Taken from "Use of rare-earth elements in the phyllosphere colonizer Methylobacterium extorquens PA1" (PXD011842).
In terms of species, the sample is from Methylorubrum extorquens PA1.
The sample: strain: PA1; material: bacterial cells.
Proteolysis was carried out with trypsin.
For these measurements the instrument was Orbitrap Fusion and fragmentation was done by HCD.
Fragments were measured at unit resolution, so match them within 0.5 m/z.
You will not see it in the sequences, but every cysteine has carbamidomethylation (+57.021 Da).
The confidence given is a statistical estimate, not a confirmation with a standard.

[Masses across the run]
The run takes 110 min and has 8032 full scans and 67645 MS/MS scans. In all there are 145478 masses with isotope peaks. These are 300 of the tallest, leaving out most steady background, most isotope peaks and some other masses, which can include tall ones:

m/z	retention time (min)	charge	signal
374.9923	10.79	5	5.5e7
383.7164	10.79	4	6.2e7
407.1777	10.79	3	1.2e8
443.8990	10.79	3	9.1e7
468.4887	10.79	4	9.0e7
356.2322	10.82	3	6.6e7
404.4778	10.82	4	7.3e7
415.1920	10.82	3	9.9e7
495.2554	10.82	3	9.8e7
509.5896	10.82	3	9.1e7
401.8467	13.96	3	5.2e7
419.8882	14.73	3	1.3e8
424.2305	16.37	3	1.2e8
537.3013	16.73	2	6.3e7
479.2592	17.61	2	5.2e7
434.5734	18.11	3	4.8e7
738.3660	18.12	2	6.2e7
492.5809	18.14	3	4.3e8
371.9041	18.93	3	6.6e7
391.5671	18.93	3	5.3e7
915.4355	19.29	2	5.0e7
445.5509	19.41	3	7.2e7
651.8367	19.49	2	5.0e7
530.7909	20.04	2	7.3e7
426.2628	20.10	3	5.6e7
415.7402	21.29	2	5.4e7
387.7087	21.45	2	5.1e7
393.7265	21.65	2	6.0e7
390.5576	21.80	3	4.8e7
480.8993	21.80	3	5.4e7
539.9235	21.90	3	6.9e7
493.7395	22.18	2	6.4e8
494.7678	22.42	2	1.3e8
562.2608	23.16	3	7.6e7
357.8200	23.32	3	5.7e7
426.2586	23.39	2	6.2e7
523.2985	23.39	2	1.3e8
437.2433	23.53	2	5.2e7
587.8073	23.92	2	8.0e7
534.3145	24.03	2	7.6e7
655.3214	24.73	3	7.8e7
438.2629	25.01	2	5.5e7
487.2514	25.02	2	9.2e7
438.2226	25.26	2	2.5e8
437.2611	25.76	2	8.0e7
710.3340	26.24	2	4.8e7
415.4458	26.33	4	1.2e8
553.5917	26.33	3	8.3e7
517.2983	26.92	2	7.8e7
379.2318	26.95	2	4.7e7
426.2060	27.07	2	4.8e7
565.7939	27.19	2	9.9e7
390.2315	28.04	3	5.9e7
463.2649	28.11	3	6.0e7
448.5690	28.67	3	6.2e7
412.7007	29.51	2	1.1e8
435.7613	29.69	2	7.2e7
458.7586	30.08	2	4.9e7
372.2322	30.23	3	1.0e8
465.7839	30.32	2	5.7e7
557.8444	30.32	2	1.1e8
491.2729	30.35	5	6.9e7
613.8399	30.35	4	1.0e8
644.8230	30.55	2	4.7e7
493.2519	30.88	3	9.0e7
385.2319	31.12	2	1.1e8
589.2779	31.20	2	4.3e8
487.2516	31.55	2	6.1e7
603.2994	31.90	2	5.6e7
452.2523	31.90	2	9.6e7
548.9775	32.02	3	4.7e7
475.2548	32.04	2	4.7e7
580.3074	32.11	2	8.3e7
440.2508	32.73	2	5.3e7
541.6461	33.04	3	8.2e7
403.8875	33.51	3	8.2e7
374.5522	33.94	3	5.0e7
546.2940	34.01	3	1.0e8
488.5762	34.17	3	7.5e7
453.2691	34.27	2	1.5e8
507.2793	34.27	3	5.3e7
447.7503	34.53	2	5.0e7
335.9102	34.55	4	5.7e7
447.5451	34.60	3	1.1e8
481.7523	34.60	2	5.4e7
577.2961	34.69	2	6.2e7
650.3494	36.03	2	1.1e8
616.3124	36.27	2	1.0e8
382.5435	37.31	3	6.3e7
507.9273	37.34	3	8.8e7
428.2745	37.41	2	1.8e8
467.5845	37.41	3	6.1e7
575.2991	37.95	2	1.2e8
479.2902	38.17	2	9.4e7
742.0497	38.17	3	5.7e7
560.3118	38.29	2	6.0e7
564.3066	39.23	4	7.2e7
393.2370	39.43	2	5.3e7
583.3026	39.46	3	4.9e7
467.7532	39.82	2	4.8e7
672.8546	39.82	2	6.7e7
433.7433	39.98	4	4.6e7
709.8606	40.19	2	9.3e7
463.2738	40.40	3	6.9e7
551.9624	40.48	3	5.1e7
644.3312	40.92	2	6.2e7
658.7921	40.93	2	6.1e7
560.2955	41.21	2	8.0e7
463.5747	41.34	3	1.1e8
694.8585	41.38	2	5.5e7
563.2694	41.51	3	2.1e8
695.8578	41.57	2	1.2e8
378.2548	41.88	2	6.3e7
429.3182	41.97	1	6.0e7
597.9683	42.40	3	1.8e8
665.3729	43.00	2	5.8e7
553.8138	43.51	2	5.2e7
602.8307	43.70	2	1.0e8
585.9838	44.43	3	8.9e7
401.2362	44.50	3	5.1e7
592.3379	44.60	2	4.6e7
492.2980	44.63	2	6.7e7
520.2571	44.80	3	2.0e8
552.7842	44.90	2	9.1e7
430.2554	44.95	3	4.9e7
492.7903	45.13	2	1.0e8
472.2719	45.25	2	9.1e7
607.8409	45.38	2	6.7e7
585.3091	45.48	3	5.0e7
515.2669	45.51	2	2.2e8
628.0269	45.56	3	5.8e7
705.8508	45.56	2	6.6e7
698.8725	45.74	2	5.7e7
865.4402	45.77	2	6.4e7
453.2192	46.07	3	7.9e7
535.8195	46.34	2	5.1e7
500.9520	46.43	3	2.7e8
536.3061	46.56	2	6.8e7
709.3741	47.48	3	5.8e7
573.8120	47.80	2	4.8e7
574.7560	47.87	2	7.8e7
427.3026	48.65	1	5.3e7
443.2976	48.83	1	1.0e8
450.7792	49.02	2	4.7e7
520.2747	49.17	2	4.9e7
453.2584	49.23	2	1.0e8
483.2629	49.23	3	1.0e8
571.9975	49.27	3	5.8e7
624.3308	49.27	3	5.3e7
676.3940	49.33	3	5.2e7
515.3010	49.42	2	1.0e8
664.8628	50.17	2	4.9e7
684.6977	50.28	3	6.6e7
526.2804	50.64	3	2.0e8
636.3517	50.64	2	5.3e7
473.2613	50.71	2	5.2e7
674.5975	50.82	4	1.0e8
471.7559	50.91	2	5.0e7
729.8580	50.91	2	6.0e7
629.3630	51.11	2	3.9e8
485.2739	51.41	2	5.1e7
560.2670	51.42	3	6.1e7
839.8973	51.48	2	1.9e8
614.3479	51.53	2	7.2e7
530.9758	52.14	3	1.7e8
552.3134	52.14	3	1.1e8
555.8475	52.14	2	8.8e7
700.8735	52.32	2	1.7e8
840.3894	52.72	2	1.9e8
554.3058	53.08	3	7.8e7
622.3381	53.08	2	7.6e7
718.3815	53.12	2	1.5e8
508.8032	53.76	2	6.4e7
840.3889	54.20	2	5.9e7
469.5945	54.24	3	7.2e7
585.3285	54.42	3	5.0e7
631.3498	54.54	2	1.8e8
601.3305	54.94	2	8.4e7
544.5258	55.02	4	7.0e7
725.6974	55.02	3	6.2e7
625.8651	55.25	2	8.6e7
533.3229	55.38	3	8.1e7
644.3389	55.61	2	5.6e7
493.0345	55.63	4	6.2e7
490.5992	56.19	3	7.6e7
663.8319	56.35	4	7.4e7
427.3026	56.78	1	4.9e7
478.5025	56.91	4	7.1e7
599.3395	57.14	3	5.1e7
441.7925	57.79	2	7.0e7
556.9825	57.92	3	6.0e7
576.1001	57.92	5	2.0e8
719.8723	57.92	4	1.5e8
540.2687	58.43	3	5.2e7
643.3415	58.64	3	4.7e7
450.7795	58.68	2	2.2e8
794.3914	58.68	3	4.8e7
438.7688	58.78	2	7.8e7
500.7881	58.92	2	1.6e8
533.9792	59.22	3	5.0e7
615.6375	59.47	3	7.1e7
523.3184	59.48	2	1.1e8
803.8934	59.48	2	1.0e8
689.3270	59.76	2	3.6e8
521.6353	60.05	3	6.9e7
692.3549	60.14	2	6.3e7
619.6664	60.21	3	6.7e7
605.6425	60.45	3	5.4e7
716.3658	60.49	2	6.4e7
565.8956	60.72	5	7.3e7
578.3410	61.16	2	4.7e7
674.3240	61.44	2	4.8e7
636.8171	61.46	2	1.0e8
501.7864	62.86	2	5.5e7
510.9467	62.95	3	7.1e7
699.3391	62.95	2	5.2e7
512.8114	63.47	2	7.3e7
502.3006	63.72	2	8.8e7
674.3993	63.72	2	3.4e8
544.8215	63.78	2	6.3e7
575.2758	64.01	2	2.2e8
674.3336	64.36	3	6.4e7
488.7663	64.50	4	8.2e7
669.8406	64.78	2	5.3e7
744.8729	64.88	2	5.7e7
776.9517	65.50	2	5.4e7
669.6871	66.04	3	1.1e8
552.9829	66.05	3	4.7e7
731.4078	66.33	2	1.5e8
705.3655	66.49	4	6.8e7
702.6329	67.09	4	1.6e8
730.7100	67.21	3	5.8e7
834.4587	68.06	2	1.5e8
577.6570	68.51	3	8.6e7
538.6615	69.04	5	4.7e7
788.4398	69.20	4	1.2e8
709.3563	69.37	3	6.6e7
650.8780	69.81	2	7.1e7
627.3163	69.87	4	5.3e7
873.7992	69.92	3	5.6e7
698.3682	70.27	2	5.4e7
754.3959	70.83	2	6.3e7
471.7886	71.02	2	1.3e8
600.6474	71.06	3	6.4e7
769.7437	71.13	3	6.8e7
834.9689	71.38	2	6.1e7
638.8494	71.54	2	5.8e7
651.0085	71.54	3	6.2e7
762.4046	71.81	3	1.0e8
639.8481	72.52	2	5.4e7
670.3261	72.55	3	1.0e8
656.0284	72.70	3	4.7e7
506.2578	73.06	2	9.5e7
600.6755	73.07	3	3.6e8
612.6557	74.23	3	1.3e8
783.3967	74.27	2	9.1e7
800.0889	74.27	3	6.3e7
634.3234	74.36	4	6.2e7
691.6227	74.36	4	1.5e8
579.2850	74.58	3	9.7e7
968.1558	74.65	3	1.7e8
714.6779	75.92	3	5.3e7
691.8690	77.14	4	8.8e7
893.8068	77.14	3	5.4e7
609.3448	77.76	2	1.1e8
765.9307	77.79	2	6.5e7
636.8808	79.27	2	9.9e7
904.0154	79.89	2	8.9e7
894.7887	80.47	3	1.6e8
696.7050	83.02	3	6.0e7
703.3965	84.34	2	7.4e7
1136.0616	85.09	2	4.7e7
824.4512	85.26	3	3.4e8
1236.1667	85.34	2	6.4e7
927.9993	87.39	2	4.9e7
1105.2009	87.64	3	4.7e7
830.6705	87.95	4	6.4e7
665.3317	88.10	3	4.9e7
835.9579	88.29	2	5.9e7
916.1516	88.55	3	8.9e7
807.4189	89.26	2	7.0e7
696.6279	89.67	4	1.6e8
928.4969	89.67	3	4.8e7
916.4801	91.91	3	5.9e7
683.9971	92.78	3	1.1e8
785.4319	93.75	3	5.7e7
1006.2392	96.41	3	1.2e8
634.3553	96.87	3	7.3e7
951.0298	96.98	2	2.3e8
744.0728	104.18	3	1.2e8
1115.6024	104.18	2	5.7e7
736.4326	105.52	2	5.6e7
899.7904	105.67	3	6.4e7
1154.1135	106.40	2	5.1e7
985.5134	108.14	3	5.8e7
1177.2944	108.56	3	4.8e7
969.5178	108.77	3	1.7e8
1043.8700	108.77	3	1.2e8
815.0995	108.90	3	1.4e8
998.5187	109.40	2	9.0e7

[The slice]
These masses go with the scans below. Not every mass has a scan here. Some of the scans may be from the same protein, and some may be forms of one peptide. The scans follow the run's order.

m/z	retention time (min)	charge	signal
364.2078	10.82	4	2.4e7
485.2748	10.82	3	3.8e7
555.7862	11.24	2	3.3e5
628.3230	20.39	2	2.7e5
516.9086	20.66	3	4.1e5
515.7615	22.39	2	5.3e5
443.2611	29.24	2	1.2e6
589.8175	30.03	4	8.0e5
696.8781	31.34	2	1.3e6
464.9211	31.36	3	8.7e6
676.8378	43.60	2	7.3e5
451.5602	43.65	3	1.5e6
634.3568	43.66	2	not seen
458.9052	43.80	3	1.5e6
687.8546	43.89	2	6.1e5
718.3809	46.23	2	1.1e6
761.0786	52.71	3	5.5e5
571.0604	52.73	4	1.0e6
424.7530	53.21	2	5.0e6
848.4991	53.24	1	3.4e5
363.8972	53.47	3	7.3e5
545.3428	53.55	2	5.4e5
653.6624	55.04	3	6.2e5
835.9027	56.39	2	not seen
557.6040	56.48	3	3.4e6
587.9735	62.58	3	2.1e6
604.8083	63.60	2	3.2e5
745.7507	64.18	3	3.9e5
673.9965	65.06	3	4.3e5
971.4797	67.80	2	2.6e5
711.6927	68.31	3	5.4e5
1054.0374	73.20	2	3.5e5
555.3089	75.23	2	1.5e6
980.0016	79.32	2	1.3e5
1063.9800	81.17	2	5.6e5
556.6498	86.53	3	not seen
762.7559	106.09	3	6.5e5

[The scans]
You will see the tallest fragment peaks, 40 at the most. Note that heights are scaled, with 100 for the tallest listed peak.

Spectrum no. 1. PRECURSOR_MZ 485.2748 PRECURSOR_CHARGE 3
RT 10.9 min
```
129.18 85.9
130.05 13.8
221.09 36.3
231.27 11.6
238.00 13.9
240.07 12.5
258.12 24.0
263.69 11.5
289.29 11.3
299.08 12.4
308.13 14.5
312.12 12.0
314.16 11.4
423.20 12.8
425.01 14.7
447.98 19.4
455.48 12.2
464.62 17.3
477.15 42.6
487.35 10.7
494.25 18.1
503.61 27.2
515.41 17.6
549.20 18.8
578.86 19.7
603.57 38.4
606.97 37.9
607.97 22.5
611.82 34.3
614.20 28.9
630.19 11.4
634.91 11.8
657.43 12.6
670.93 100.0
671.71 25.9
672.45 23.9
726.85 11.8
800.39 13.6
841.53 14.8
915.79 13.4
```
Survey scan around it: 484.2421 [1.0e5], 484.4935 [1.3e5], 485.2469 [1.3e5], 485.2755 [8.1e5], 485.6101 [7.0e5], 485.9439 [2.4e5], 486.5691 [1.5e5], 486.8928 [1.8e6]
Assignment: IKGQVQEGVDRPK
Chance of being right: 99%
Protein: Transcription termination/antitermination protein NusG (nusG, A0A1S1P0P0, Methylorubrum extorquens)
Peaks accounted for:
ion	m/z
y1-H2O+	129.18
y4++	258.12
b5++	263.69
b3+	299.08
y8++	464.62
y4+	515.41
y11++	606.97
y5+	614.20
y12++	670.93
y7+	800.39

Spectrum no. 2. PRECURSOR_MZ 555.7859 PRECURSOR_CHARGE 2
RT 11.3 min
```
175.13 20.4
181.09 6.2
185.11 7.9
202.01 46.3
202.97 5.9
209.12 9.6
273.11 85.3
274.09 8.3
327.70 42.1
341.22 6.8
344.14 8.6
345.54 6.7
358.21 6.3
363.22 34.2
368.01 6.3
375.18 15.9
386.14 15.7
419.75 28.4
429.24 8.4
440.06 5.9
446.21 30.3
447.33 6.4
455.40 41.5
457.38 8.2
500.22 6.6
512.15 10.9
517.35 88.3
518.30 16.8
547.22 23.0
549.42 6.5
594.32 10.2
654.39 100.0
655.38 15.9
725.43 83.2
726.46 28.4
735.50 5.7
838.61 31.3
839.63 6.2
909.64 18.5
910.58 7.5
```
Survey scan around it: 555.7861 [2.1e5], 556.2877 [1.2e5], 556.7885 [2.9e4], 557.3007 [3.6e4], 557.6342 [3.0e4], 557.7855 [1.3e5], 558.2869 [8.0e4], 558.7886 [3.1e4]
Assignment: SNALAHAAAER
Chance of being right: 99%
Protein: Chromosomal replication initiator protein DnaA (dnaA, B7L000, Methylorubrum extorquens)
Peaks accounted for:
ion	m/z
y1+	175.13
b2-NH3+	185.11
b2+	202.01
b3+	273.11
y6++	327.70
y7++	363.22
y3+	375.18
b4+	386.14
y8++	419.75
y4-NH3+ or a5+	429.24
y4+	446.21
y4+ 13C	447.33
y9++	455.40
b5+	457.38
y5-NH3+	500.22
y10++	512.15
y5+	517.35
y5+ 13C	518.30
b6+	594.32
y6+	654.39
y6+ 13C	655.38
y7+	725.43
y7+ 13C	726.46
y8+	838.61
y8+ 13C	839.63
y9+	909.64
y9+ 13C	910.58

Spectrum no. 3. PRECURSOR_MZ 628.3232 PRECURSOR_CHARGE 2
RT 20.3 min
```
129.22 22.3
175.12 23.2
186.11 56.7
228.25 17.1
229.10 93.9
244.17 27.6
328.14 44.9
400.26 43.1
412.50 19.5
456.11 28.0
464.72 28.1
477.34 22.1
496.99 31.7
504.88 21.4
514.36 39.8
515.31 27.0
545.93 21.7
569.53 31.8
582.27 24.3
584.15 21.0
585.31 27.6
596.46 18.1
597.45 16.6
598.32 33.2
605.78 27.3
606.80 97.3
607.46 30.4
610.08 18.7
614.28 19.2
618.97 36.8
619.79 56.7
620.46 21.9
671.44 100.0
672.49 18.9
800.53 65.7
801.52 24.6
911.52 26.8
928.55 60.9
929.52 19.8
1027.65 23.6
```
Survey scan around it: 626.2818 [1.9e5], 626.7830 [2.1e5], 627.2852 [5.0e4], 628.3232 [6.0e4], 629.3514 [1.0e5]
Compared with scan 1, the neutral mass is about 198.17 Da lighter. The peaks in common include scan 1's y4+, y5+, y7+ and y8++.
Assignment: (carb)-GQVQEGVDRPK
Chance of being right: 85%
Protein: Transcription termination/antitermination protein NusG (nusG, A0A1S1P0P0, Methylorubrum extorquens)
Peaks accounted for:
ion	m/z
b2+	229.10
y2+	244.17
b3+	328.14
y3+	400.26
b4+	456.11
y8++	464.72
y9++	514.36
y4+	515.31
b5+	585.31
y5-H2O+	596.46
y5+	614.28
p-H2O++	619.79
y6+	671.44
y6+ 13C	672.49
y7+	800.53
y7+ 13C	801.52
y8-NH3+	911.52
y8+	928.55
y8+ 13C	929.52
y9+	1027.65

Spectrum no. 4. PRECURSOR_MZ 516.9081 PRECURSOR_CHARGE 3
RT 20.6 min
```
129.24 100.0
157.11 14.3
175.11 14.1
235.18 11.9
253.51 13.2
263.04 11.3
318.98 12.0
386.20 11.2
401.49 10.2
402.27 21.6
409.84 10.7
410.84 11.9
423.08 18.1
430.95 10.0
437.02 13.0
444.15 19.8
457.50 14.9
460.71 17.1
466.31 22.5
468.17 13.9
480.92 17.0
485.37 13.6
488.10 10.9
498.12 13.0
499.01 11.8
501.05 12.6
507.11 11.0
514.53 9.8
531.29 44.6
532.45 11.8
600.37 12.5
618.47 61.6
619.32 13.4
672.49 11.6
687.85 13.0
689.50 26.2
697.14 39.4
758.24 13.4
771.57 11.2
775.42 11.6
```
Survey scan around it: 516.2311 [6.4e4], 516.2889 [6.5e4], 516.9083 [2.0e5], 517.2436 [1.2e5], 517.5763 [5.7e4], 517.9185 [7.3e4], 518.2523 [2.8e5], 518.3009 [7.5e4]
Assignment: TDDGGDGRARGTAGSR
Chance of being right: 30%
Protein: Uncharacterized protein (TK0001_6111, A0A2N9AZC5, Methylorubrum extorquens), if the peptide is right
Peaks accounted for:
ion	m/z
y1-H2O+	157.11
y1+	175.11
y3+	318.98
b9++	423.08
y9++	466.31
y6-NH3+	531.29
y6-NH3+ 13C	532.45
b7+	618.47
b7+ 13C	619.32
b15++	687.85
y8+	775.42

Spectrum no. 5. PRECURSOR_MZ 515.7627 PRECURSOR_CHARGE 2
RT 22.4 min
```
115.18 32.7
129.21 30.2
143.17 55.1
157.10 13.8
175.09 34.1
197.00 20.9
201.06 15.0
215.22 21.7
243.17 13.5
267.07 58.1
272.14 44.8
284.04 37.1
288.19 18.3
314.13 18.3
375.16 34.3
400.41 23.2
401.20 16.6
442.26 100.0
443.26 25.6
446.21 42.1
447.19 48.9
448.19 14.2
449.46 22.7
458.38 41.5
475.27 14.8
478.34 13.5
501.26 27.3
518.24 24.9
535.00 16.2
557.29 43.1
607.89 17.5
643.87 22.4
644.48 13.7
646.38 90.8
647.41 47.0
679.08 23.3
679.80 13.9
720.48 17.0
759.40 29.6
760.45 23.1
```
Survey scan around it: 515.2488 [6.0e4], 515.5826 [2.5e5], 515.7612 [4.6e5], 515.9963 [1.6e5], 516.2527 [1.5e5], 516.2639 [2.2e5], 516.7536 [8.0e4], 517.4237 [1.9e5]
Assignment: AAEIEAAAER
Chance of being right: 99%
Protein: Uncharacterized protein (KEC54_23360, A0AAX3WEH6, Methylorubrum extorquens)
Peaks accounted for:
ion	m/z
a2+	115.18
b2+	143.17
y1-H2O+	157.10
y1+	175.09
b3+	272.14
y3+	375.16
y4+	446.21
y6+	646.38
y6+ 13C	647.41
y7+	759.40

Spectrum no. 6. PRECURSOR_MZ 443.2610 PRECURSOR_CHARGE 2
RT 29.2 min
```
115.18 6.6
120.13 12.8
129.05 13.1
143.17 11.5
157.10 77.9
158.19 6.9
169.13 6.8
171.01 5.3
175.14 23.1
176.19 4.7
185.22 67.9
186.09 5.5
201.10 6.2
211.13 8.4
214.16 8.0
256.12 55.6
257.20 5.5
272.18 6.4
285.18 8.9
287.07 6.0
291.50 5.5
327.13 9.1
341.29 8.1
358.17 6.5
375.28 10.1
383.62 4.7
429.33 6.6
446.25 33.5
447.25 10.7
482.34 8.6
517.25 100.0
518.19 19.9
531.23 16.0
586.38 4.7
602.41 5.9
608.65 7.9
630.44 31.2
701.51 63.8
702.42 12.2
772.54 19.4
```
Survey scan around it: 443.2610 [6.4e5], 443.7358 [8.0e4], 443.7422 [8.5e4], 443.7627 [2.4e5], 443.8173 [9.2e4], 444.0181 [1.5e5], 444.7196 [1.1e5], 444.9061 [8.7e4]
Assignment: LAAIAAAER
Chance of being right: 99%
Protein: Uncharacterized protein (KEC54_23360, A0AAX3WEH6, Methylorubrum extorquens)
Peaks accounted for:
ion	m/z
a2+ or y1-H2O+	157.10
y1+	175.14
b2+	185.22
b3+	256.12
a4+	341.29
y3-NH3+	358.17
y3+	375.28
y4-NH3+	429.33
y4+	446.25
y4+ 13C	447.25
y5+	517.25
y5+ 13C	518.19
y6+	630.44
y7+	701.51
y7+ 13C	702.42
y8+	772.54

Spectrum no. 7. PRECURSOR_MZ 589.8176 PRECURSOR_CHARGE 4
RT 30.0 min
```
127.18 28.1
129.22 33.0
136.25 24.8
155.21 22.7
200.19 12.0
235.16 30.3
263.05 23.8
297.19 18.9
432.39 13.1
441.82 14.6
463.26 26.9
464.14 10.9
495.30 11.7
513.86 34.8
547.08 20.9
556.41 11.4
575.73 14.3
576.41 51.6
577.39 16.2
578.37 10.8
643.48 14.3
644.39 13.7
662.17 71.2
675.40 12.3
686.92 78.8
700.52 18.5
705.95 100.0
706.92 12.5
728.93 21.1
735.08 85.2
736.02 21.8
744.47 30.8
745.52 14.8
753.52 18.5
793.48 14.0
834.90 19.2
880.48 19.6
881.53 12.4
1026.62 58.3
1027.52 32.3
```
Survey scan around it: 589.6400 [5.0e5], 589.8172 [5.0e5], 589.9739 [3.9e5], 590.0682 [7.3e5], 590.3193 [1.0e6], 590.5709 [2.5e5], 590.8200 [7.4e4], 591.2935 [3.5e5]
Assignment: GPSGPARPSAGVPAKPNATSGPLNR
Chance of being right: 90%
Protein: Chromosomal replication initiator protein DnaA (dnaA, B7L000, Methylorubrum extorquens)
Peaks accounted for:
ion	m/z
a2+	127.18
b2+	155.21
y13+++	441.82
y10++	513.86
y5+	556.41
y6+	643.48
y13++	662.17
y21+++	686.92
y23+++	735.08
y7+	744.47
y7+ 13C	745.52
y10+	1026.62
y10+ 13C	1027.52

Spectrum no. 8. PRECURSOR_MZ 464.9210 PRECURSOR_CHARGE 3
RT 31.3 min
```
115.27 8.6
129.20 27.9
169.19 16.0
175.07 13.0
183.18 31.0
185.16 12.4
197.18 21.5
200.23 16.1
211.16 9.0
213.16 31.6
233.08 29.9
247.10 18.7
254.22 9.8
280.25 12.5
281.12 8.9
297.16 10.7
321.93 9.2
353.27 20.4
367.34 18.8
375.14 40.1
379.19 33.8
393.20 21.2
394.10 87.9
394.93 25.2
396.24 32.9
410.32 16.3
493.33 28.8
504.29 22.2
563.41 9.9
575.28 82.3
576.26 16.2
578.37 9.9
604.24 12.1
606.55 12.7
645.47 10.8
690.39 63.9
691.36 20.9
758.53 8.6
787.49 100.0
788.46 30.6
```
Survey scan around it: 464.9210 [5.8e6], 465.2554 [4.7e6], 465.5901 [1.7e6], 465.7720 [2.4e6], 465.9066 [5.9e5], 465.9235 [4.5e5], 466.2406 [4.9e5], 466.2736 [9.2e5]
Assignment: AKPVPIPDAEAER
Chance of being right: 99%
Protein: Transcription termination/antitermination protein NusG (nusG, A0A1S1P0P0, Methylorubrum extorquens)
Peaks accounted for:
ion	m/z
y1+	175.07
b2-NH3+	183.18
b2+	200.23
b5++	247.10
b3-NH3+	280.25
b3+	297.16
y3+	375.14
b4-NH3+	379.19
y7++	394.10
b4+	396.24
b5+	493.33
y4+	504.29
y5+	575.28
y5+ 13C	576.26
b6+	606.55
y6+	690.39
y6+ 13C	691.36
y7+	787.49
y7+ 13C	788.46

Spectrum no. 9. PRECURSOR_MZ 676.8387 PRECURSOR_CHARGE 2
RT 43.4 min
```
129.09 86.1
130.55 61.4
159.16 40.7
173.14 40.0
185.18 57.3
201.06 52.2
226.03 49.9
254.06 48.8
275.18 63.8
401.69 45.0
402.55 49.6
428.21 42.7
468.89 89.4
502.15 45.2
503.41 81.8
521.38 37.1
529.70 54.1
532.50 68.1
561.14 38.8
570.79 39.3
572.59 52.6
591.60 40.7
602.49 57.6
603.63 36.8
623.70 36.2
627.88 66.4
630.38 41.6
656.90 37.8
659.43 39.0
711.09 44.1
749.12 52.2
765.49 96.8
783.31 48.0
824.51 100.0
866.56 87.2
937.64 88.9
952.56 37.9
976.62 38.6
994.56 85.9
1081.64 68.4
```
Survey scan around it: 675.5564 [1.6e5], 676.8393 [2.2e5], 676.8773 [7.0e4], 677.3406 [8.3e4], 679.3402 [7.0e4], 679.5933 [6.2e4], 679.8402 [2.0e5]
Assignment: EAASGATYVLDGAK
Chance of being right: 99%
Protein: tRNA (cytidine/uridine-2'-O-)-methyltransferase TrmJ (trmJ, B7KUQ9, Methylorubrum extorquens)
Peaks accounted for:
ion	m/z
a2+	173.14
b2+	201.06
y3+	275.18
y5+	503.41
y6+	602.49
y7+	765.49
y8+	866.56
y9+	937.64
y10+	994.56
y11+	1081.64

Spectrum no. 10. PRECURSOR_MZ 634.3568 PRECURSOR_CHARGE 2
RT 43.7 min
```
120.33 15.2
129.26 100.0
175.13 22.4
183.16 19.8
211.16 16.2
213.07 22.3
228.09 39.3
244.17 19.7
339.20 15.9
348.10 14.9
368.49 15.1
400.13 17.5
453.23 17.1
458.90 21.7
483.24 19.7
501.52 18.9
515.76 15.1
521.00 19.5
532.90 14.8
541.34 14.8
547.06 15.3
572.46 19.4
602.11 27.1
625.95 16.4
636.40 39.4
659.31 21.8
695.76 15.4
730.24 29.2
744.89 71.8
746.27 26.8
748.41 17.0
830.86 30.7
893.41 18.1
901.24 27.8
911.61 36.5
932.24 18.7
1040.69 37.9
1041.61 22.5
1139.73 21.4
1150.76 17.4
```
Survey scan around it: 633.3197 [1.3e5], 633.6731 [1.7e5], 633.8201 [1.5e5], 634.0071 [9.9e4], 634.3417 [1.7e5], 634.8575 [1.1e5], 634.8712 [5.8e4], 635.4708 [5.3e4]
Assignment: KVEYLTVPYR
Chance of being right: 99%
Protein: Cytoplasmic protein (BK022_19320, A0A1S1NXG1, Methylorubrum extorquens)
Peaks accounted for:
ion	m/z
y1+	175.13
b2-NH3+	211.16
b2+	228.09
b3-H2O+	339.20
y8++	521.00
y6+	748.41
y7+	911.61
y8+	1040.69
y8+ 13C	1041.61
y9+	1139.73

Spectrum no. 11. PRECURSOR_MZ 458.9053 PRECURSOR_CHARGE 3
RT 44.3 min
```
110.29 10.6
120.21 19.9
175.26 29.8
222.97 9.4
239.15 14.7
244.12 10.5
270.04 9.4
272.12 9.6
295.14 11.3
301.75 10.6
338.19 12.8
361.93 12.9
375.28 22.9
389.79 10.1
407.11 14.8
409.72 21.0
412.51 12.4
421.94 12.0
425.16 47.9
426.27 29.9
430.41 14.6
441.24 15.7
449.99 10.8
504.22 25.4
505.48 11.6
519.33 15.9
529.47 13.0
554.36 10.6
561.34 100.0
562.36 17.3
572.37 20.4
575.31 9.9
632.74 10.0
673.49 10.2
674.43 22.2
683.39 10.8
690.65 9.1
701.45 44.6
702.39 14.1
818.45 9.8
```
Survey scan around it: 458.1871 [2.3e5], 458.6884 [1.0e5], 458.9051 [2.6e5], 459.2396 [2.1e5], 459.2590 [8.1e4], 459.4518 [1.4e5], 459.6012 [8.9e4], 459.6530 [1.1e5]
Assignment: HTVSFEIGETVR
Chance of being right: 99%
Protein: Transcription termination/antitermination protein NusG (nusG, A0A1S1P0P0, Methylorubrum extorquens)
Peaks accounted for:
ion	m/z
y1+	175.26
b2+	239.15
b3+	338.19
y3+	375.28
b4+	425.16
y4+	504.22
y9++	519.33
b5-H2O+	554.36
y5+	561.34
y5+ 13C	562.36
b5+	572.37
y6+	674.43
b6-H2O+	683.39
b6+	701.45
b6+ 13C	702.39

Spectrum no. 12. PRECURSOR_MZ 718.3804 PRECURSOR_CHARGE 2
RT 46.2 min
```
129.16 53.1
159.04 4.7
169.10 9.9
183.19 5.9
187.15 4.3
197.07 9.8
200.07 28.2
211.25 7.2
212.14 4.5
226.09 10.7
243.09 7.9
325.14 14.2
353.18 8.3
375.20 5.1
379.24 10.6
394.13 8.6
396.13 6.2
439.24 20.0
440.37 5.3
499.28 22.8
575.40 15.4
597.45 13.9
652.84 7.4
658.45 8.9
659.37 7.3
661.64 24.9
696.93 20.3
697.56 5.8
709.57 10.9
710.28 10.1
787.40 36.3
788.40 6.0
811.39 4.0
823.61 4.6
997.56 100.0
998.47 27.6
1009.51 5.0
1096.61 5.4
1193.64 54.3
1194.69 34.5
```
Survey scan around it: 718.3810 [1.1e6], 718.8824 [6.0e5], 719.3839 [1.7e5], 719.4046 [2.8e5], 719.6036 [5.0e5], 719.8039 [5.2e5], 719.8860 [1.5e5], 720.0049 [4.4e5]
Compared with scan 8, this peptide measures about 43.01 Da heavier. The peaks in common include scan 8's y3+, y5+, y7+ and y7++. Shifted by that mass: scan 8's b2+ to 243.09, b4+ to 439.24.
Assignment: (carb)-AKPVPIPDAEAER
Chance of being right: 80%
Protein: Transcription termination/antitermination protein NusG (nusG, A0A1S1P0P0, Methylorubrum extorquens), if the peptide is right
Peaks accounted for:
ion	m/z
b2-NH3+	226.09
b2+	243.09
b6++	325.14
y3+	375.20
y7++	394.13
b4+	439.24
b4+ 13C	440.37
y9++	499.28
y5+	575.40
y11++	597.45
y12++	661.64
p-H2O++	709.57
y7+	787.40
y7+ 13C	788.40
y9+	997.56
y9+ 13C	998.47
y10+	1096.61
y11+	1193.64
y11+ 13C	1194.69

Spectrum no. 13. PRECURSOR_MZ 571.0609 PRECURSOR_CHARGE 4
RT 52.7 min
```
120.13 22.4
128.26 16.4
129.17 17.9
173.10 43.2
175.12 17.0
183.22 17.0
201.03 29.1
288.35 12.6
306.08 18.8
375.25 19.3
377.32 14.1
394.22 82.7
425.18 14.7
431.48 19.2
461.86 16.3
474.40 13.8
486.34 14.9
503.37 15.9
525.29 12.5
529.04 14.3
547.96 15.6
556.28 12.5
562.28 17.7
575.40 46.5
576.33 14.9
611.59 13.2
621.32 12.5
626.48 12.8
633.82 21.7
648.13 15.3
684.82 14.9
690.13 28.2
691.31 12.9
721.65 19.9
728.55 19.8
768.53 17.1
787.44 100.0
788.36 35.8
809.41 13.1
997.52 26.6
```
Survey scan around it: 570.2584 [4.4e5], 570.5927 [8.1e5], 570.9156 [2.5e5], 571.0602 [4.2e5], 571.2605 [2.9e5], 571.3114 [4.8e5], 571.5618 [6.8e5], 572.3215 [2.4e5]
Compared with scan 8, the neutral mass is about 888.47 Da heavier. The peaks in common include scan 8's y1+, y3+, y7+ and y7++.
Assignment: VTGFLGADKAKPVPIPDAEAER
Chance of being right: 99%
Protein: Transcription termination/antitermination protein NusG (nusG, A0A1S1P0P0, Methylorubrum extorquens)
Peaks accounted for:
ion	m/z
imm F	120.13
a2+	173.10
y1+	175.12
b2-H2O+	183.22
b2+	201.03
y5++ or b6++	288.35
y3+	375.25
y7++	394.22
y4-H2O+	486.34
y5+ or b6+	575.40
y18+++	626.48
y7+	787.44
y7+ 13C	788.36
y9+	997.52

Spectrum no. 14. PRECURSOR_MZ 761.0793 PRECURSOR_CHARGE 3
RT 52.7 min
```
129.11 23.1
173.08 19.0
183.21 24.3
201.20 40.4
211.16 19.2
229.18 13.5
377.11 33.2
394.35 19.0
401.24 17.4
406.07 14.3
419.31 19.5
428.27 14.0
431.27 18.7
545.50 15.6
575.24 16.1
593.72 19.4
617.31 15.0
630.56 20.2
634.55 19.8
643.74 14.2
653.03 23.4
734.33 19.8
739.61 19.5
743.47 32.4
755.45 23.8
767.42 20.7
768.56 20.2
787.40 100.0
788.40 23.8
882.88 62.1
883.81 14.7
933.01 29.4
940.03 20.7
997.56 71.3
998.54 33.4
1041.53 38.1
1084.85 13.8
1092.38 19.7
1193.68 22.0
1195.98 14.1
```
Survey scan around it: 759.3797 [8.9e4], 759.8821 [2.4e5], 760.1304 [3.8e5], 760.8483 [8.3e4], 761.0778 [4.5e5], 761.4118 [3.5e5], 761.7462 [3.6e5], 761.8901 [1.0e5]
Same neutral mass as scan 13, at another charge and at about the same time. The peaks in common include that scan's b2+, y7+, y7++ and y9+.
Assignment: VTGFLGADKAKPVPIPDAEAER
Chance of being right: 90%
Protein: Transcription termination/antitermination protein NusG (nusG, A0A1S1P0P0, Methylorubrum extorquens)
Peaks accounted for:
ion	m/z
a2+	173.08
b2-H2O+	183.21
b2+	201.20
y7++	394.35
y5+ or b6+	575.24
b12++ or b18+++	593.72
b8-H2O+	743.47
p-H2O+++	755.45
y7+	787.40
y7+ 13C	788.40
y17++	882.88
y9+	997.56
y9+ 13C	998.54
y20++	1041.53
y11+	1193.68

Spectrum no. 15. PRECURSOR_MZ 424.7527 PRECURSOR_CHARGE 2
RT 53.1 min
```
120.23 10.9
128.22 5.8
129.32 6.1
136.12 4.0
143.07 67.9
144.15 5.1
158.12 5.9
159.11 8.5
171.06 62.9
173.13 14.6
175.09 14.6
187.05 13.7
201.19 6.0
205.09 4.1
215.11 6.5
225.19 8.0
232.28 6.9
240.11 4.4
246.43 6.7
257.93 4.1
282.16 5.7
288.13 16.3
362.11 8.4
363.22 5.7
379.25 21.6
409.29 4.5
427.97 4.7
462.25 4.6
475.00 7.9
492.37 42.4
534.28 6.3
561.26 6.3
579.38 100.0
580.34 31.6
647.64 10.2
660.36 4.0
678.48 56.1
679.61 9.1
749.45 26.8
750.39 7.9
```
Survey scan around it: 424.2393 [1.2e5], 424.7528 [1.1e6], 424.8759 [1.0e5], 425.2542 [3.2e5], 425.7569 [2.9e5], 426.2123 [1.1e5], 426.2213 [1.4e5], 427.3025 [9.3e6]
Assignment: VAVSIFGR
Chance of being right: 99%
Protein: Transcription termination/antitermination protein NusG (nusG, A0A1S1P0P0, Methylorubrum extorquens)
Peaks accounted for:
ion	m/z
imm F	120.23
a2+	143.07
y1-NH3+	158.12
b2+	171.06
y1+	175.09
y2-NH3+	215.11
y2+	232.28
y3+	379.25
y4+	492.37
y5-H2O+	561.26
y5+	579.38
y5+ 13C	580.34
y6-H2O+	660.36
y6+	678.48
y6+ 13C	679.61
y7+	749.45
y7+ 13C	750.39

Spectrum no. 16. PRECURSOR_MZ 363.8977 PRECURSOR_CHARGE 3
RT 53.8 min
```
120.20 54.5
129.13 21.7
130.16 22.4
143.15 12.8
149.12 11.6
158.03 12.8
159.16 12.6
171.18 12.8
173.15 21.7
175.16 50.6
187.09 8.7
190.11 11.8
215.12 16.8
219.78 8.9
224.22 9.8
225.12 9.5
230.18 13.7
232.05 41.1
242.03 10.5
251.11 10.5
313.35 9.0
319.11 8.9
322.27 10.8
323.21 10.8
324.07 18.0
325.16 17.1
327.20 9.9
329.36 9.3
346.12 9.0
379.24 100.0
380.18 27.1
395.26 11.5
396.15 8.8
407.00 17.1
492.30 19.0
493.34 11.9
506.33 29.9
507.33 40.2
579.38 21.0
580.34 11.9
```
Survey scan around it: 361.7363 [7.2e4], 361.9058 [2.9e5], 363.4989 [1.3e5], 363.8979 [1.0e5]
Relative to scan 15, this peptide measures about 241.18 Da heavier. Shared peaks include that scan's y1+, y2+, y3+, y4+ and y5+.
Assignment: LKVAVSIFGR
Chance of being right: 98%
Protein: Transcription termination/antitermination protein NusG (nusG, A0A1S1P0P0, Methylorubrum extorquens)
Peaks accounted for:
ion	m/z
imm F	120.20
b3++	171.18
y1+	175.16
y2-NH3+	215.12
b2-H2O+	224.22
y2+	232.05
y3+	379.24
y3+ 13C	380.18
b4-NH3+	395.26
y4+	492.30
y5+	579.38

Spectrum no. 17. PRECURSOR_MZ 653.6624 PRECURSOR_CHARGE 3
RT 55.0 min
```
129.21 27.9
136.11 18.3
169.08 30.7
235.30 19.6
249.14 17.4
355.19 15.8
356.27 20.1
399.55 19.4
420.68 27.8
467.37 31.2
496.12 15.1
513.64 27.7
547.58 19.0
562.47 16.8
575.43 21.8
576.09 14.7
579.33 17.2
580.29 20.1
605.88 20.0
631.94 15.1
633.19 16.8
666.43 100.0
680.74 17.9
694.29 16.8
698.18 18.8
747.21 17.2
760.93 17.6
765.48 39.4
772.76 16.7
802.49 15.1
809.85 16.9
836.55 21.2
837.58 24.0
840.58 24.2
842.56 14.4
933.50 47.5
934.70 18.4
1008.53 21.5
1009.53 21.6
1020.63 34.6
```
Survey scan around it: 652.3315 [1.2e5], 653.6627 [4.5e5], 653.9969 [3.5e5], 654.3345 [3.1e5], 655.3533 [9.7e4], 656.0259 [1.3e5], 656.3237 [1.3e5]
Assignment: QSHPNFEVSPAVSAYVAR
Chance of being right: 99%
Protein: Chromosomal replication initiator protein DnaA (dnaA, B7L000, Methylorubrum extorquens)
Peaks accounted for:
ion	m/z
imm Y	136.11
b6++	356.27
b7++	420.68
y9++	467.37
b10++	562.47
y5+	579.33
y6+	666.43
b6-NH3+	694.29
y7+	765.48
y8+	836.55
b7+	840.58
y9+	933.50
b9-H2O+	1008.53
b9-NH3+	1009.53
y10+	1020.63

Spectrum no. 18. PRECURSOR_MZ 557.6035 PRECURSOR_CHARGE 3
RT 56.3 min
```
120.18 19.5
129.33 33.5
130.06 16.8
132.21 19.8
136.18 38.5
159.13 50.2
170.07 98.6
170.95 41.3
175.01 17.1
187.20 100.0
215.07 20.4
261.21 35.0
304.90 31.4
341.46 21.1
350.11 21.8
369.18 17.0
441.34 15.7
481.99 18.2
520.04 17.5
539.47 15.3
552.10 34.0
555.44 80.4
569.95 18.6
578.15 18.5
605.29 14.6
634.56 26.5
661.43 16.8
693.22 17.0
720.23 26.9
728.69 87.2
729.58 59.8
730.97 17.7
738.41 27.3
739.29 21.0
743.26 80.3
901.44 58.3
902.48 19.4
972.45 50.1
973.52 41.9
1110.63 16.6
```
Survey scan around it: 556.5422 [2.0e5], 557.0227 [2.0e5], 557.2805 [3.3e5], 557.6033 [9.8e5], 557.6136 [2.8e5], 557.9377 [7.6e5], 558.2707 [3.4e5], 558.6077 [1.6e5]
Assignment: WYIVHAYSNFENK
Chance of being right: 99%
Protein: Transcription termination/antitermination protein NusG (nusG, A0A1S1P0P0, Methylorubrum extorquens)
Peaks accounted for:
ion	m/z
imm F	120.18
y1-NH3+	130.06
imm Y	136.18
imm W	159.13
y2+	261.21
b2+	350.11
y11+++	441.34
y9++	555.44
y11++	661.43
y6+	738.41
y12++	743.26
y7+	901.44
y7+ 13C	902.48
y8+	972.45

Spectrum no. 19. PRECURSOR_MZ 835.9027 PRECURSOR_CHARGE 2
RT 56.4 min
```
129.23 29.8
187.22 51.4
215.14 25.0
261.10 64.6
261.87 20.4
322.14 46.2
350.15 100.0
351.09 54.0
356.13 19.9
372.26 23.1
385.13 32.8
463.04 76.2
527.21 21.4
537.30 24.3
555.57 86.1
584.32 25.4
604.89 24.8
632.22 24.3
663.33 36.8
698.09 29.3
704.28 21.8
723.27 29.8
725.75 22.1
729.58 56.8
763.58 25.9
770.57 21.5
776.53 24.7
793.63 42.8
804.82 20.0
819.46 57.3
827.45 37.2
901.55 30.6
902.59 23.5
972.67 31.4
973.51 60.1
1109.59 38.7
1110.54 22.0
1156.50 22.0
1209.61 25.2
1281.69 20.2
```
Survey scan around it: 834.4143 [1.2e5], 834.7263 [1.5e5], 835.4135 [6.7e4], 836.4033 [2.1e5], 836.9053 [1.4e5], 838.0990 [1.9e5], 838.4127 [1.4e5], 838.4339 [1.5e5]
The same neutral mass as scan 18, in a different charge state and at about the same time. The peaks in common include that scan's b2+, y2+, y7+, y8+ and y9++.
Assignment: WYIVHAYSNFENK
Chance of being right: 99%
Protein: Transcription termination/antitermination protein NusG (nusG, A0A1S1P0P0, Methylorubrum extorquens)
Peaks accounted for:
ion	m/z
y1-H2O+	129.23
y2+	261.10
a2+	322.14
b2+	350.15
y3-H2O+	372.26
b3+	463.04
y4+	537.30
y9++	555.57
y10++	604.89
b6+	770.57
y7+	901.55
y8+	972.67
y9+	1109.59
y9+ 13C	1110.54
b10+	1281.69

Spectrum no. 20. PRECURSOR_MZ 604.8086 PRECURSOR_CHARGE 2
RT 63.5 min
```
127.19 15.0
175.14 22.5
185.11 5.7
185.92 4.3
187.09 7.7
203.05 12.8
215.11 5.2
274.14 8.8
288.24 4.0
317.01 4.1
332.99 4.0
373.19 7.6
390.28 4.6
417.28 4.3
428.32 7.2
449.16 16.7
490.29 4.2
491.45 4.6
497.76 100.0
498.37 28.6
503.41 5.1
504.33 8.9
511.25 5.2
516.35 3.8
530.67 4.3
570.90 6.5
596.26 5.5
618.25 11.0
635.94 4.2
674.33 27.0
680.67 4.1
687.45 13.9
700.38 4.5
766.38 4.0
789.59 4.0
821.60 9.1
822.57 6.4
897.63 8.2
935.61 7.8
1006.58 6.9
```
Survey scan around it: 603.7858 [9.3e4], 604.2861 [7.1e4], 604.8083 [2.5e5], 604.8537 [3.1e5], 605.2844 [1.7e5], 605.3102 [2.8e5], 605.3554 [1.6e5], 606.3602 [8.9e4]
Assignment: AMANFGLSELR
Chance of being right: 99%
Protein: tRNA (cytidine/uridine-2'-O-)-methyltransferase TrmJ (trmJ, B7KUQ9, Methylorubrum extorquens)
Peaks accounted for:
ion	m/z
y1+ or a2+	175.14
b2-H2O+	185.11
b2+	203.05
b3+	274.14
y2+	288.24
y3+	417.28
y4+	504.33
y6+	674.33
b7-H2O+	687.45
y7+	821.60
y8+	935.61

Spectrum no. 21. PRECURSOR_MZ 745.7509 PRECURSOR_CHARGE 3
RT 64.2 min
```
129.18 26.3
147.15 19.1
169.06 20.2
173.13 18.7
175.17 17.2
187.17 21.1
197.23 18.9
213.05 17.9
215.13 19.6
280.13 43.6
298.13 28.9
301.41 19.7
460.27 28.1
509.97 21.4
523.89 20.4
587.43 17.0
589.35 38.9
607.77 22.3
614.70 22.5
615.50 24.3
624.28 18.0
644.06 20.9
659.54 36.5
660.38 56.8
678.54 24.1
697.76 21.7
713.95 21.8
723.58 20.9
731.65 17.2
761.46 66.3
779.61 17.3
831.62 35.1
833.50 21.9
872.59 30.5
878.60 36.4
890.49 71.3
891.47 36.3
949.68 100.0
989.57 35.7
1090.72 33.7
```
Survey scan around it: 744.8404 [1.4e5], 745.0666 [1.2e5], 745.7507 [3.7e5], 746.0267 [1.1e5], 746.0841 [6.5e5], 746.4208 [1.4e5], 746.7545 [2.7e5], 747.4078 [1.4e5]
Assignment: LLAHATLTGAPVTVETAETAIR
Chance of being right: 99%
Protein: Chromosomal replication initiator protein DnaA (dnaA, B7L000, Methylorubrum extorquens)
Peaks accounted for:
ion	m/z
y1+	175.17
b3+	298.13
y4+	460.27
b11++	523.89
y5+	589.35
b13++	624.28
y12++	644.06
y6+	660.38
y7+	761.46
b16-H2O++	779.61
b9+	878.60
y8+	890.49
y8+ 13C	891.47
b10+	949.68
y9+	989.57
y10+	1090.72

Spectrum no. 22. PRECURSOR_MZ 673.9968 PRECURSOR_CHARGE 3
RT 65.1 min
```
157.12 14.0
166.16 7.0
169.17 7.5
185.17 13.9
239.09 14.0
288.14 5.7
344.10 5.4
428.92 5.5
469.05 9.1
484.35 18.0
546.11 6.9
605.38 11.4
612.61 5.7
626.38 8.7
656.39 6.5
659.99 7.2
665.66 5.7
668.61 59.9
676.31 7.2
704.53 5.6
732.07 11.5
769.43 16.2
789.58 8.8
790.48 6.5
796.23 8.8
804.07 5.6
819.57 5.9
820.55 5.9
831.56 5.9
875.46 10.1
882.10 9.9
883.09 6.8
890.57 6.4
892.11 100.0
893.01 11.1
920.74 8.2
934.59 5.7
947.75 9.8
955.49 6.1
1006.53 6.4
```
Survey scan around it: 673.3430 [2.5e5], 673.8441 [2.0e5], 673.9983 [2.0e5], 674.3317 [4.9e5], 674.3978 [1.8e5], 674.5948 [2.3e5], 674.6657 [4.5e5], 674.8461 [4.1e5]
Assignment: unidentified

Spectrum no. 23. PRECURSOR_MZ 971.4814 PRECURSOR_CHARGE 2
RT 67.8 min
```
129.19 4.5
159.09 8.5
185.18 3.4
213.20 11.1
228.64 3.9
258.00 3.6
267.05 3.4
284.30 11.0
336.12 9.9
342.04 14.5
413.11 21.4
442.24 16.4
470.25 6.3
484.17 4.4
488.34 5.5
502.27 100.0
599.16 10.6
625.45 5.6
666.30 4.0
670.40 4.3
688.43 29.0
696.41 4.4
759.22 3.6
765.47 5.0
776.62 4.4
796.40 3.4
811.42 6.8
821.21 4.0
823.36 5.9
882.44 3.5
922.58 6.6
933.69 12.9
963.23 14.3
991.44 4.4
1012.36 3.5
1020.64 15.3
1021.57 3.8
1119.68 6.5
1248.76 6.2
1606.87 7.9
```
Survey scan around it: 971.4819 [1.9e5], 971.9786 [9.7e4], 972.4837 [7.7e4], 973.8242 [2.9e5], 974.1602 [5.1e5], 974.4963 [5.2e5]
Relative to scan 17, the neutral mass is about 17.02 Da lighter. Recurring here: scan 17's y7+, y9+ and y10+. Shifted by that mass: scan 17's b7+ to 823.36.
Assignment: (pyro)-QSHPNFEVSPAVSAYVAR
Chance of being right: 90%
Protein: Chromosomal replication initiator protein DnaA (dnaA, B7L000, Methylorubrum extorquens)
Peaks accounted for:
ion	m/z
b3+	336.12
y10-H2O++	502.27
y7+	765.47
b7+	823.36
b8+	922.58
y9+	933.69
b9-H2O+	991.44
y10+	1020.64
y10+ 13C	1021.57
y11+	1119.68
y12+	1248.76
y15+	1606.87

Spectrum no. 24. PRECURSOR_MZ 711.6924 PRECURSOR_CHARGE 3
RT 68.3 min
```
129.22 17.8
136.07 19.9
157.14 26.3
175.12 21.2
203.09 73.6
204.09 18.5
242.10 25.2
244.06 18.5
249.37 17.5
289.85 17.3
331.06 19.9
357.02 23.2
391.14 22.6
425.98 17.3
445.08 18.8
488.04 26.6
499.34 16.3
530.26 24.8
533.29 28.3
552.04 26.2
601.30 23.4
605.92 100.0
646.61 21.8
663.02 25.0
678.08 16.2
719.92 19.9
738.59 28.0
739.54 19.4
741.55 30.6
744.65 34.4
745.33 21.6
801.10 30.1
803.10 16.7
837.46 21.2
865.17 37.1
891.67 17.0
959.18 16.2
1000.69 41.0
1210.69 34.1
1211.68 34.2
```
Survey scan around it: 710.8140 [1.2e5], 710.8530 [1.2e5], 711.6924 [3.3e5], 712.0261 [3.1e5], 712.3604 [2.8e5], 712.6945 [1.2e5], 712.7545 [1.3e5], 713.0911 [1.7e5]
Assignment: SDSDGALYNPLYVHAGVGLGK
Chance of being right: 99%
Protein: Chromosomal replication initiator protein DnaA (dnaA, B7L000, Methylorubrum extorquens)
Peaks accounted for:
ion	m/z
y1-H2O+	129.22
imm Y	136.07
a2+	175.12
b2+	203.09
y6+	530.26
b6+	533.29
y7+	601.30
y12++	605.92
y13++	663.02
y8+	738.59
y14++	744.65
y15++	801.10
y9+	837.46
y17++	865.17
y10+	1000.69
y12+	1210.69

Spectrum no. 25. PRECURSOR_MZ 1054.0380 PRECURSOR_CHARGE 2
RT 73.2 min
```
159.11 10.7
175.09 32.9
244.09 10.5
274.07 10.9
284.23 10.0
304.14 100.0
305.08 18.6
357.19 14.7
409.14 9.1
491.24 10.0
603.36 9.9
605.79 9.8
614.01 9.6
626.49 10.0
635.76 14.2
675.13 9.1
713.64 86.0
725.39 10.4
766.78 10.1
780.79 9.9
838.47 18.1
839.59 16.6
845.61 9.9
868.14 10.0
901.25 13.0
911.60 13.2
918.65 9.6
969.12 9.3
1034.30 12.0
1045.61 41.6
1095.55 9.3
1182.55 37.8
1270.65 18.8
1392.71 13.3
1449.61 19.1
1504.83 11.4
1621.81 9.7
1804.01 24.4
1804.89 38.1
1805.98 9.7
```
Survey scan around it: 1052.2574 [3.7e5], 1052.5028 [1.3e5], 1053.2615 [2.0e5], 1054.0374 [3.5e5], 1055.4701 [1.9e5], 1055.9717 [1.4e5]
Assignment: (pyro)-QVVVASDRPPTELEALDER
Chance of being right: 90%
Protein: Chromosomal replication initiator protein DnaA (dnaA, B7L000, Methylorubrum extorquens)
Peaks accounted for:
ion	m/z
y1+	175.09
y2+	304.14
b4+	409.14
y5+	603.36
y11-H2O++	626.49
y12++	713.64
b8+	838.47
y7+	845.61
b14+	1504.83
b17+	1804.01

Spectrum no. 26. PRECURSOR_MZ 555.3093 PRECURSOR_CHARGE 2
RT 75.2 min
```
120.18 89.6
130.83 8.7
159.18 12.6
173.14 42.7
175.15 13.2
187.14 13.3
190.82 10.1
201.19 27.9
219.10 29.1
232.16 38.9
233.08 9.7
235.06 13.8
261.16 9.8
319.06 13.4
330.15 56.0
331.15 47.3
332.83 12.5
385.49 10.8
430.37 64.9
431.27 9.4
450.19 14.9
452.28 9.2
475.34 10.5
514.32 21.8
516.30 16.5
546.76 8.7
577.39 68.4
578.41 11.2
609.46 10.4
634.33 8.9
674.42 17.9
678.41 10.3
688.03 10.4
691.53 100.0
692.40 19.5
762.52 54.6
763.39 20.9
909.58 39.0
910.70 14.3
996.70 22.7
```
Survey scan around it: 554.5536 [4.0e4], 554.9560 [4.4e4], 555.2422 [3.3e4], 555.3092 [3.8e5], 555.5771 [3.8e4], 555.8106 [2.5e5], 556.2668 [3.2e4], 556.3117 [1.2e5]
Assignment: LSFANFVVGR
Chance of being right: 99%
Protein: Chromosomal replication initiator protein DnaA (dnaA, B7L000, Methylorubrum extorquens)
Peaks accounted for:
ion	m/z
imm F	120.18
a2+	173.14
y1+	175.15
b2+	201.19
y2+	232.16
y4+	430.37
y4+ 13C	431.27
b5-NH3+	516.30
y5+	577.39
y5+ 13C	578.41
y6-NH3+	674.42
y6+	691.53
y6+ 13C	692.40
y7+	762.52
y7+ 13C	763.39
y8+	909.58
y8+ 13C	910.70
y9+	996.70

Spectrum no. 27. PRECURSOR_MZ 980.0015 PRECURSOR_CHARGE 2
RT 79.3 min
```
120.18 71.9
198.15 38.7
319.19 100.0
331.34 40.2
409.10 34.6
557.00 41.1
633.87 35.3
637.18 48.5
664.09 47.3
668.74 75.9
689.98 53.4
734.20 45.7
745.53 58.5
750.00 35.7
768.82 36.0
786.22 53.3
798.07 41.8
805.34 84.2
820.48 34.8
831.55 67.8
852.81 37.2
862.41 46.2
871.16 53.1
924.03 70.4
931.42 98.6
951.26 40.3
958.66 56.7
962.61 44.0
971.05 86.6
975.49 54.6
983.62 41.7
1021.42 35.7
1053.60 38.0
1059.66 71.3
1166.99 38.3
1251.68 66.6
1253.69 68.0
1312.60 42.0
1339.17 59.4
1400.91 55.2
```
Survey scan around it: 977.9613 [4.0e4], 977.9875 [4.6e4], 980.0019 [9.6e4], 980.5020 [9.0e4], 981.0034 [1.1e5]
Assignment: SIQTEFGHTLNALIDSGR
Chance of being right: 90%
Protein: Chromosomal replication initiator protein DnaA (dnaA, B7L000, Methylorubrum extorquens)
Peaks accounted for:
ion	m/z
imm F	120.18
y3+	319.19
y9+	958.66
p-H2O++	971.05
y10+	1059.66
y12+	1253.69
y13+	1400.91

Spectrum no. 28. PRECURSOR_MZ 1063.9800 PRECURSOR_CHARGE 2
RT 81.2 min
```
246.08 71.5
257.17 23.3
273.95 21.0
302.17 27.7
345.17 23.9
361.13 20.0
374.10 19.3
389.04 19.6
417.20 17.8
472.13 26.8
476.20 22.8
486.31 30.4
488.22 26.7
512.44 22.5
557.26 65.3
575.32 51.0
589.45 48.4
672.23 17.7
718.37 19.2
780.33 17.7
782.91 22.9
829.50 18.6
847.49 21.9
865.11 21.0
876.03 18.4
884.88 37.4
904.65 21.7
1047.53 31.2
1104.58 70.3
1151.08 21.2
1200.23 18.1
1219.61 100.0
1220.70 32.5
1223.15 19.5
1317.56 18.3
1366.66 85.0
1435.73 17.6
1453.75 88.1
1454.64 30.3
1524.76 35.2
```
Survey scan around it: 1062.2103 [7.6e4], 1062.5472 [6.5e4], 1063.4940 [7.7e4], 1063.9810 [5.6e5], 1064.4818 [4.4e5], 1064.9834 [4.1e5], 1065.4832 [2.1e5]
Assignment: VSDGPFASFN(deam)GTVEEIDDAR
Chance of being right: 99%
Protein: Transcription termination/antitermination protein NusG (nusG, A0A1S1P0P0, Methylorubrum extorquens)
Peaks accounted for:
ion	m/z
y2+	246.08
b3+	302.17
y3+	361.13
y4+	476.20
a6+	575.32
y5+	589.45
y6+	718.37
y7-H2O+	829.50
y7+	847.49
y16-H2O++	876.03
y16++	884.88
y17-H2O++	904.65
y9+	1047.53
y10+	1104.58
y11+	1219.61
y11+ 13C	1220.70
y12+	1366.66
y13-H2O+	1435.73
y13+	1453.75
y13+ 13C	1454.64
y14+	1524.76

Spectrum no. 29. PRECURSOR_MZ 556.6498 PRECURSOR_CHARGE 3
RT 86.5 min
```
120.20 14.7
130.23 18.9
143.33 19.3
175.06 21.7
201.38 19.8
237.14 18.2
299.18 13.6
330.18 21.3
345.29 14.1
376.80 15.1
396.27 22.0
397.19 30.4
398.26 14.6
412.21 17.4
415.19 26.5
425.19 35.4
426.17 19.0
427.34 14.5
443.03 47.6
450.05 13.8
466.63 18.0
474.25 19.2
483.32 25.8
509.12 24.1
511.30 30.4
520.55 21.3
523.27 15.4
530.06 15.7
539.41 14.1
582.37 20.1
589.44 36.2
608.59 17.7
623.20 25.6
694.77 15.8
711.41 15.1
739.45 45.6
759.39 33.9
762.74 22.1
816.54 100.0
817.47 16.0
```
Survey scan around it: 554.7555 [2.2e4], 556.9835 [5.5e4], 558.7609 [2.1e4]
Assignment: LAGGLVVEIGGLDEGLR
Chance of being right: 99%
Protein: Chromosomal replication initiator protein DnaA (dnaA, B7L000, Methylorubrum extorquens)
Peaks accounted for:
ion	m/z
y1+	175.06
b4+	299.18
y3+	345.29
b5+	412.21
y4+	474.25
a6+	483.32
b6+	511.30
y10++	530.06
a7+	582.37
b8+	739.45
y7+	759.39
y8+	816.54
y8+ 13C	817.47

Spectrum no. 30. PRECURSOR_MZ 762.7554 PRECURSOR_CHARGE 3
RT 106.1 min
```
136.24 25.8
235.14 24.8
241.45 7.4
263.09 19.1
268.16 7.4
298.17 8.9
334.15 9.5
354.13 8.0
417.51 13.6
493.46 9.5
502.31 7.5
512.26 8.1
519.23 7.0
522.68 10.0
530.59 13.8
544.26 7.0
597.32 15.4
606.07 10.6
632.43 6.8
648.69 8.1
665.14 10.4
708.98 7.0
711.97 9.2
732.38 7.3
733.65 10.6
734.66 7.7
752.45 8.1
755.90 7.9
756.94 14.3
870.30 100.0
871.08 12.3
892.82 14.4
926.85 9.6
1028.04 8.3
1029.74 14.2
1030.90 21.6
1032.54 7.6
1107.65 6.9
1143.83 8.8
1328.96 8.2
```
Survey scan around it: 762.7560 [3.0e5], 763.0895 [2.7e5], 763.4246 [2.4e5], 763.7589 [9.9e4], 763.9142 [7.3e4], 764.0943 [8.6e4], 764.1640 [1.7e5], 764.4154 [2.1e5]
Assignment: VYATLPEAIADLHFLLATTAR
Chance of being right: 99%
Protein: tRNA (cytidine/uridine-2'-O-)-methyltransferase TrmJ (trmJ, B7KUQ9, Methylorubrum extorquens)
Peaks accounted for:
ion	m/z
imm Y	136.24
a2+	235.14
b2+	263.09
b3+	334.15
y5-NH3+	502.31
y5+	519.23
y6+	632.43
y12++	665.14
y16++	870.30
y8+	892.82
y17++	926.85
y9+ or b10+	1029.74
y12+	1328.96

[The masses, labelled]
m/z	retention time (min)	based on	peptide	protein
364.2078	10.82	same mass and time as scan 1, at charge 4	IKGQVQEGVDRPK	nusG
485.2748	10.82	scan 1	IKGQVQEGVDRPK	nusG
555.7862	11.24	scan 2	SNALAHAAAER	dnaA
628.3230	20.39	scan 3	(carb)-GQVQEGVDRPK	nusG
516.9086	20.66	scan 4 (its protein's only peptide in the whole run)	TDDGGDGRARGTAGSR (only a guess)	Uncharacterized protein (A0A2N9AZC5), if the peptide is right (rests on one peptide)
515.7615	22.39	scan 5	AAEIEAAAER	Uncharacterized protein (A0AAX3WEH6)
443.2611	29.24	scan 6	LAAIAAAER	Uncharacterized protein (A0AAX3WEH6)
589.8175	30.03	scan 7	GPSGPARPSAGVPAKPNATSGPLNR	dnaA
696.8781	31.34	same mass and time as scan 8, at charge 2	AKPVPIPDAEAER	nusG
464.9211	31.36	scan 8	AKPVPIPDAEAER	nusG
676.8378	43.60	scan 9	EAASGATYVLDGAK	trmJ
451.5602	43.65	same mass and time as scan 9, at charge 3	EAASGATYVLDGAK	trmJ
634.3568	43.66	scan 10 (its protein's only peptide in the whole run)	KVEYLTVPYR	Cytoplasmic protein (A0A1S1NXG1) (rests on one peptide)
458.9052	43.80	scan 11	HTVSFEIGETVR	nusG
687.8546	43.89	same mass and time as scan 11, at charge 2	HTVSFEIGETVR	nusG
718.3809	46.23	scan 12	(carb)-AKPVPIPDAEAER (uncertain)	nusG, if the peptide is right
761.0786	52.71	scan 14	VTGFLGADKAKPVPIPDAEAER	nusG
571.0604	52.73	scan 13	VTGFLGADKAKPVPIPDAEAER	nusG
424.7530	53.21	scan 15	VAVSIFGR	nusG
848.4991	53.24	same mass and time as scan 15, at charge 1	VAVSIFGR	nusG
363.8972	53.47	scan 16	LKVAVSIFGR	nusG
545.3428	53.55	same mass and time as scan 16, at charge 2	LKVAVSIFGR	nusG
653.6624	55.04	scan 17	QSHPNFEVSPAVSAYVAR	dnaA
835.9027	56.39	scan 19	WYIVHAYSNFENK	nusG
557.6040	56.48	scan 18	WYIVHAYSNFENK	nusG
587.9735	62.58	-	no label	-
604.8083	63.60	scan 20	AMANFGLSELR	trmJ
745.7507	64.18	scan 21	LLAHATLTGAPVTVETAETAIR	dnaA
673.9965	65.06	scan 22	no label	-
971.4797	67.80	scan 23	(pyro)-QSHPNFEVSPAVSAYVAR	dnaA
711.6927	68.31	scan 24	SDSDGALYNPLYVHAGVGLGK	dnaA
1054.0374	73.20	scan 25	(pyro)-QVVVASDRPPTELEALDER	dnaA
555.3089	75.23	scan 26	LSFANFVVGR	dnaA
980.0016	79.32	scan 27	SIQTEFGHTLNALIDSGR	dnaA
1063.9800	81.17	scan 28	VSDGPFASFN(deam)GTVEEIDDAR	nusG
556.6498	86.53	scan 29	LAGGLVVEIGGLDEGLR	dnaA
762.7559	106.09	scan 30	VYATLPEAIADLHFLLATTAR	trmJ

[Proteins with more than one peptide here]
- Scans 1, 3, 8, 11, 13, 14, 15, 16, 18, 19 and 28: 9 peptides of Transcription termination/antitermination protein NusG (nusG, A0A1S1P0P0, Methylorubrum extorquens). These scans cover residues 5-17, 85-151 and 154-163 of its 177 residues. Scan 12 may belong here too.
- Scans 2, 7, 17, 21, 23, 24, 25, 26, 27 and 29: 9 peptides of Chromosomal replication initiator protein DnaA (dnaA, B7L000, Methylorubrum extorquens). These scans cover residues 99-123, 165-185, 189-209, 273-309, 314-330, 343-360 and 376-397 of its 501 residues.
- Scans 5 and 6: 2 peptides of Uncharacterized protein (KEC54_23360, A0AAX3WEH6, Methylorubrum extorquens). These scans cover residues 70-78 and 86-95 of its 122 residues.
- Scans 9, 20 and 30: 3 peptides of tRNA (cytidine/uridine-2'-O-)-methyltransferase TrmJ (trmJ, B7KUQ9, Methylorubrum extorquens). These scans cover residues 23-33 and 48-82 of its 245 residues.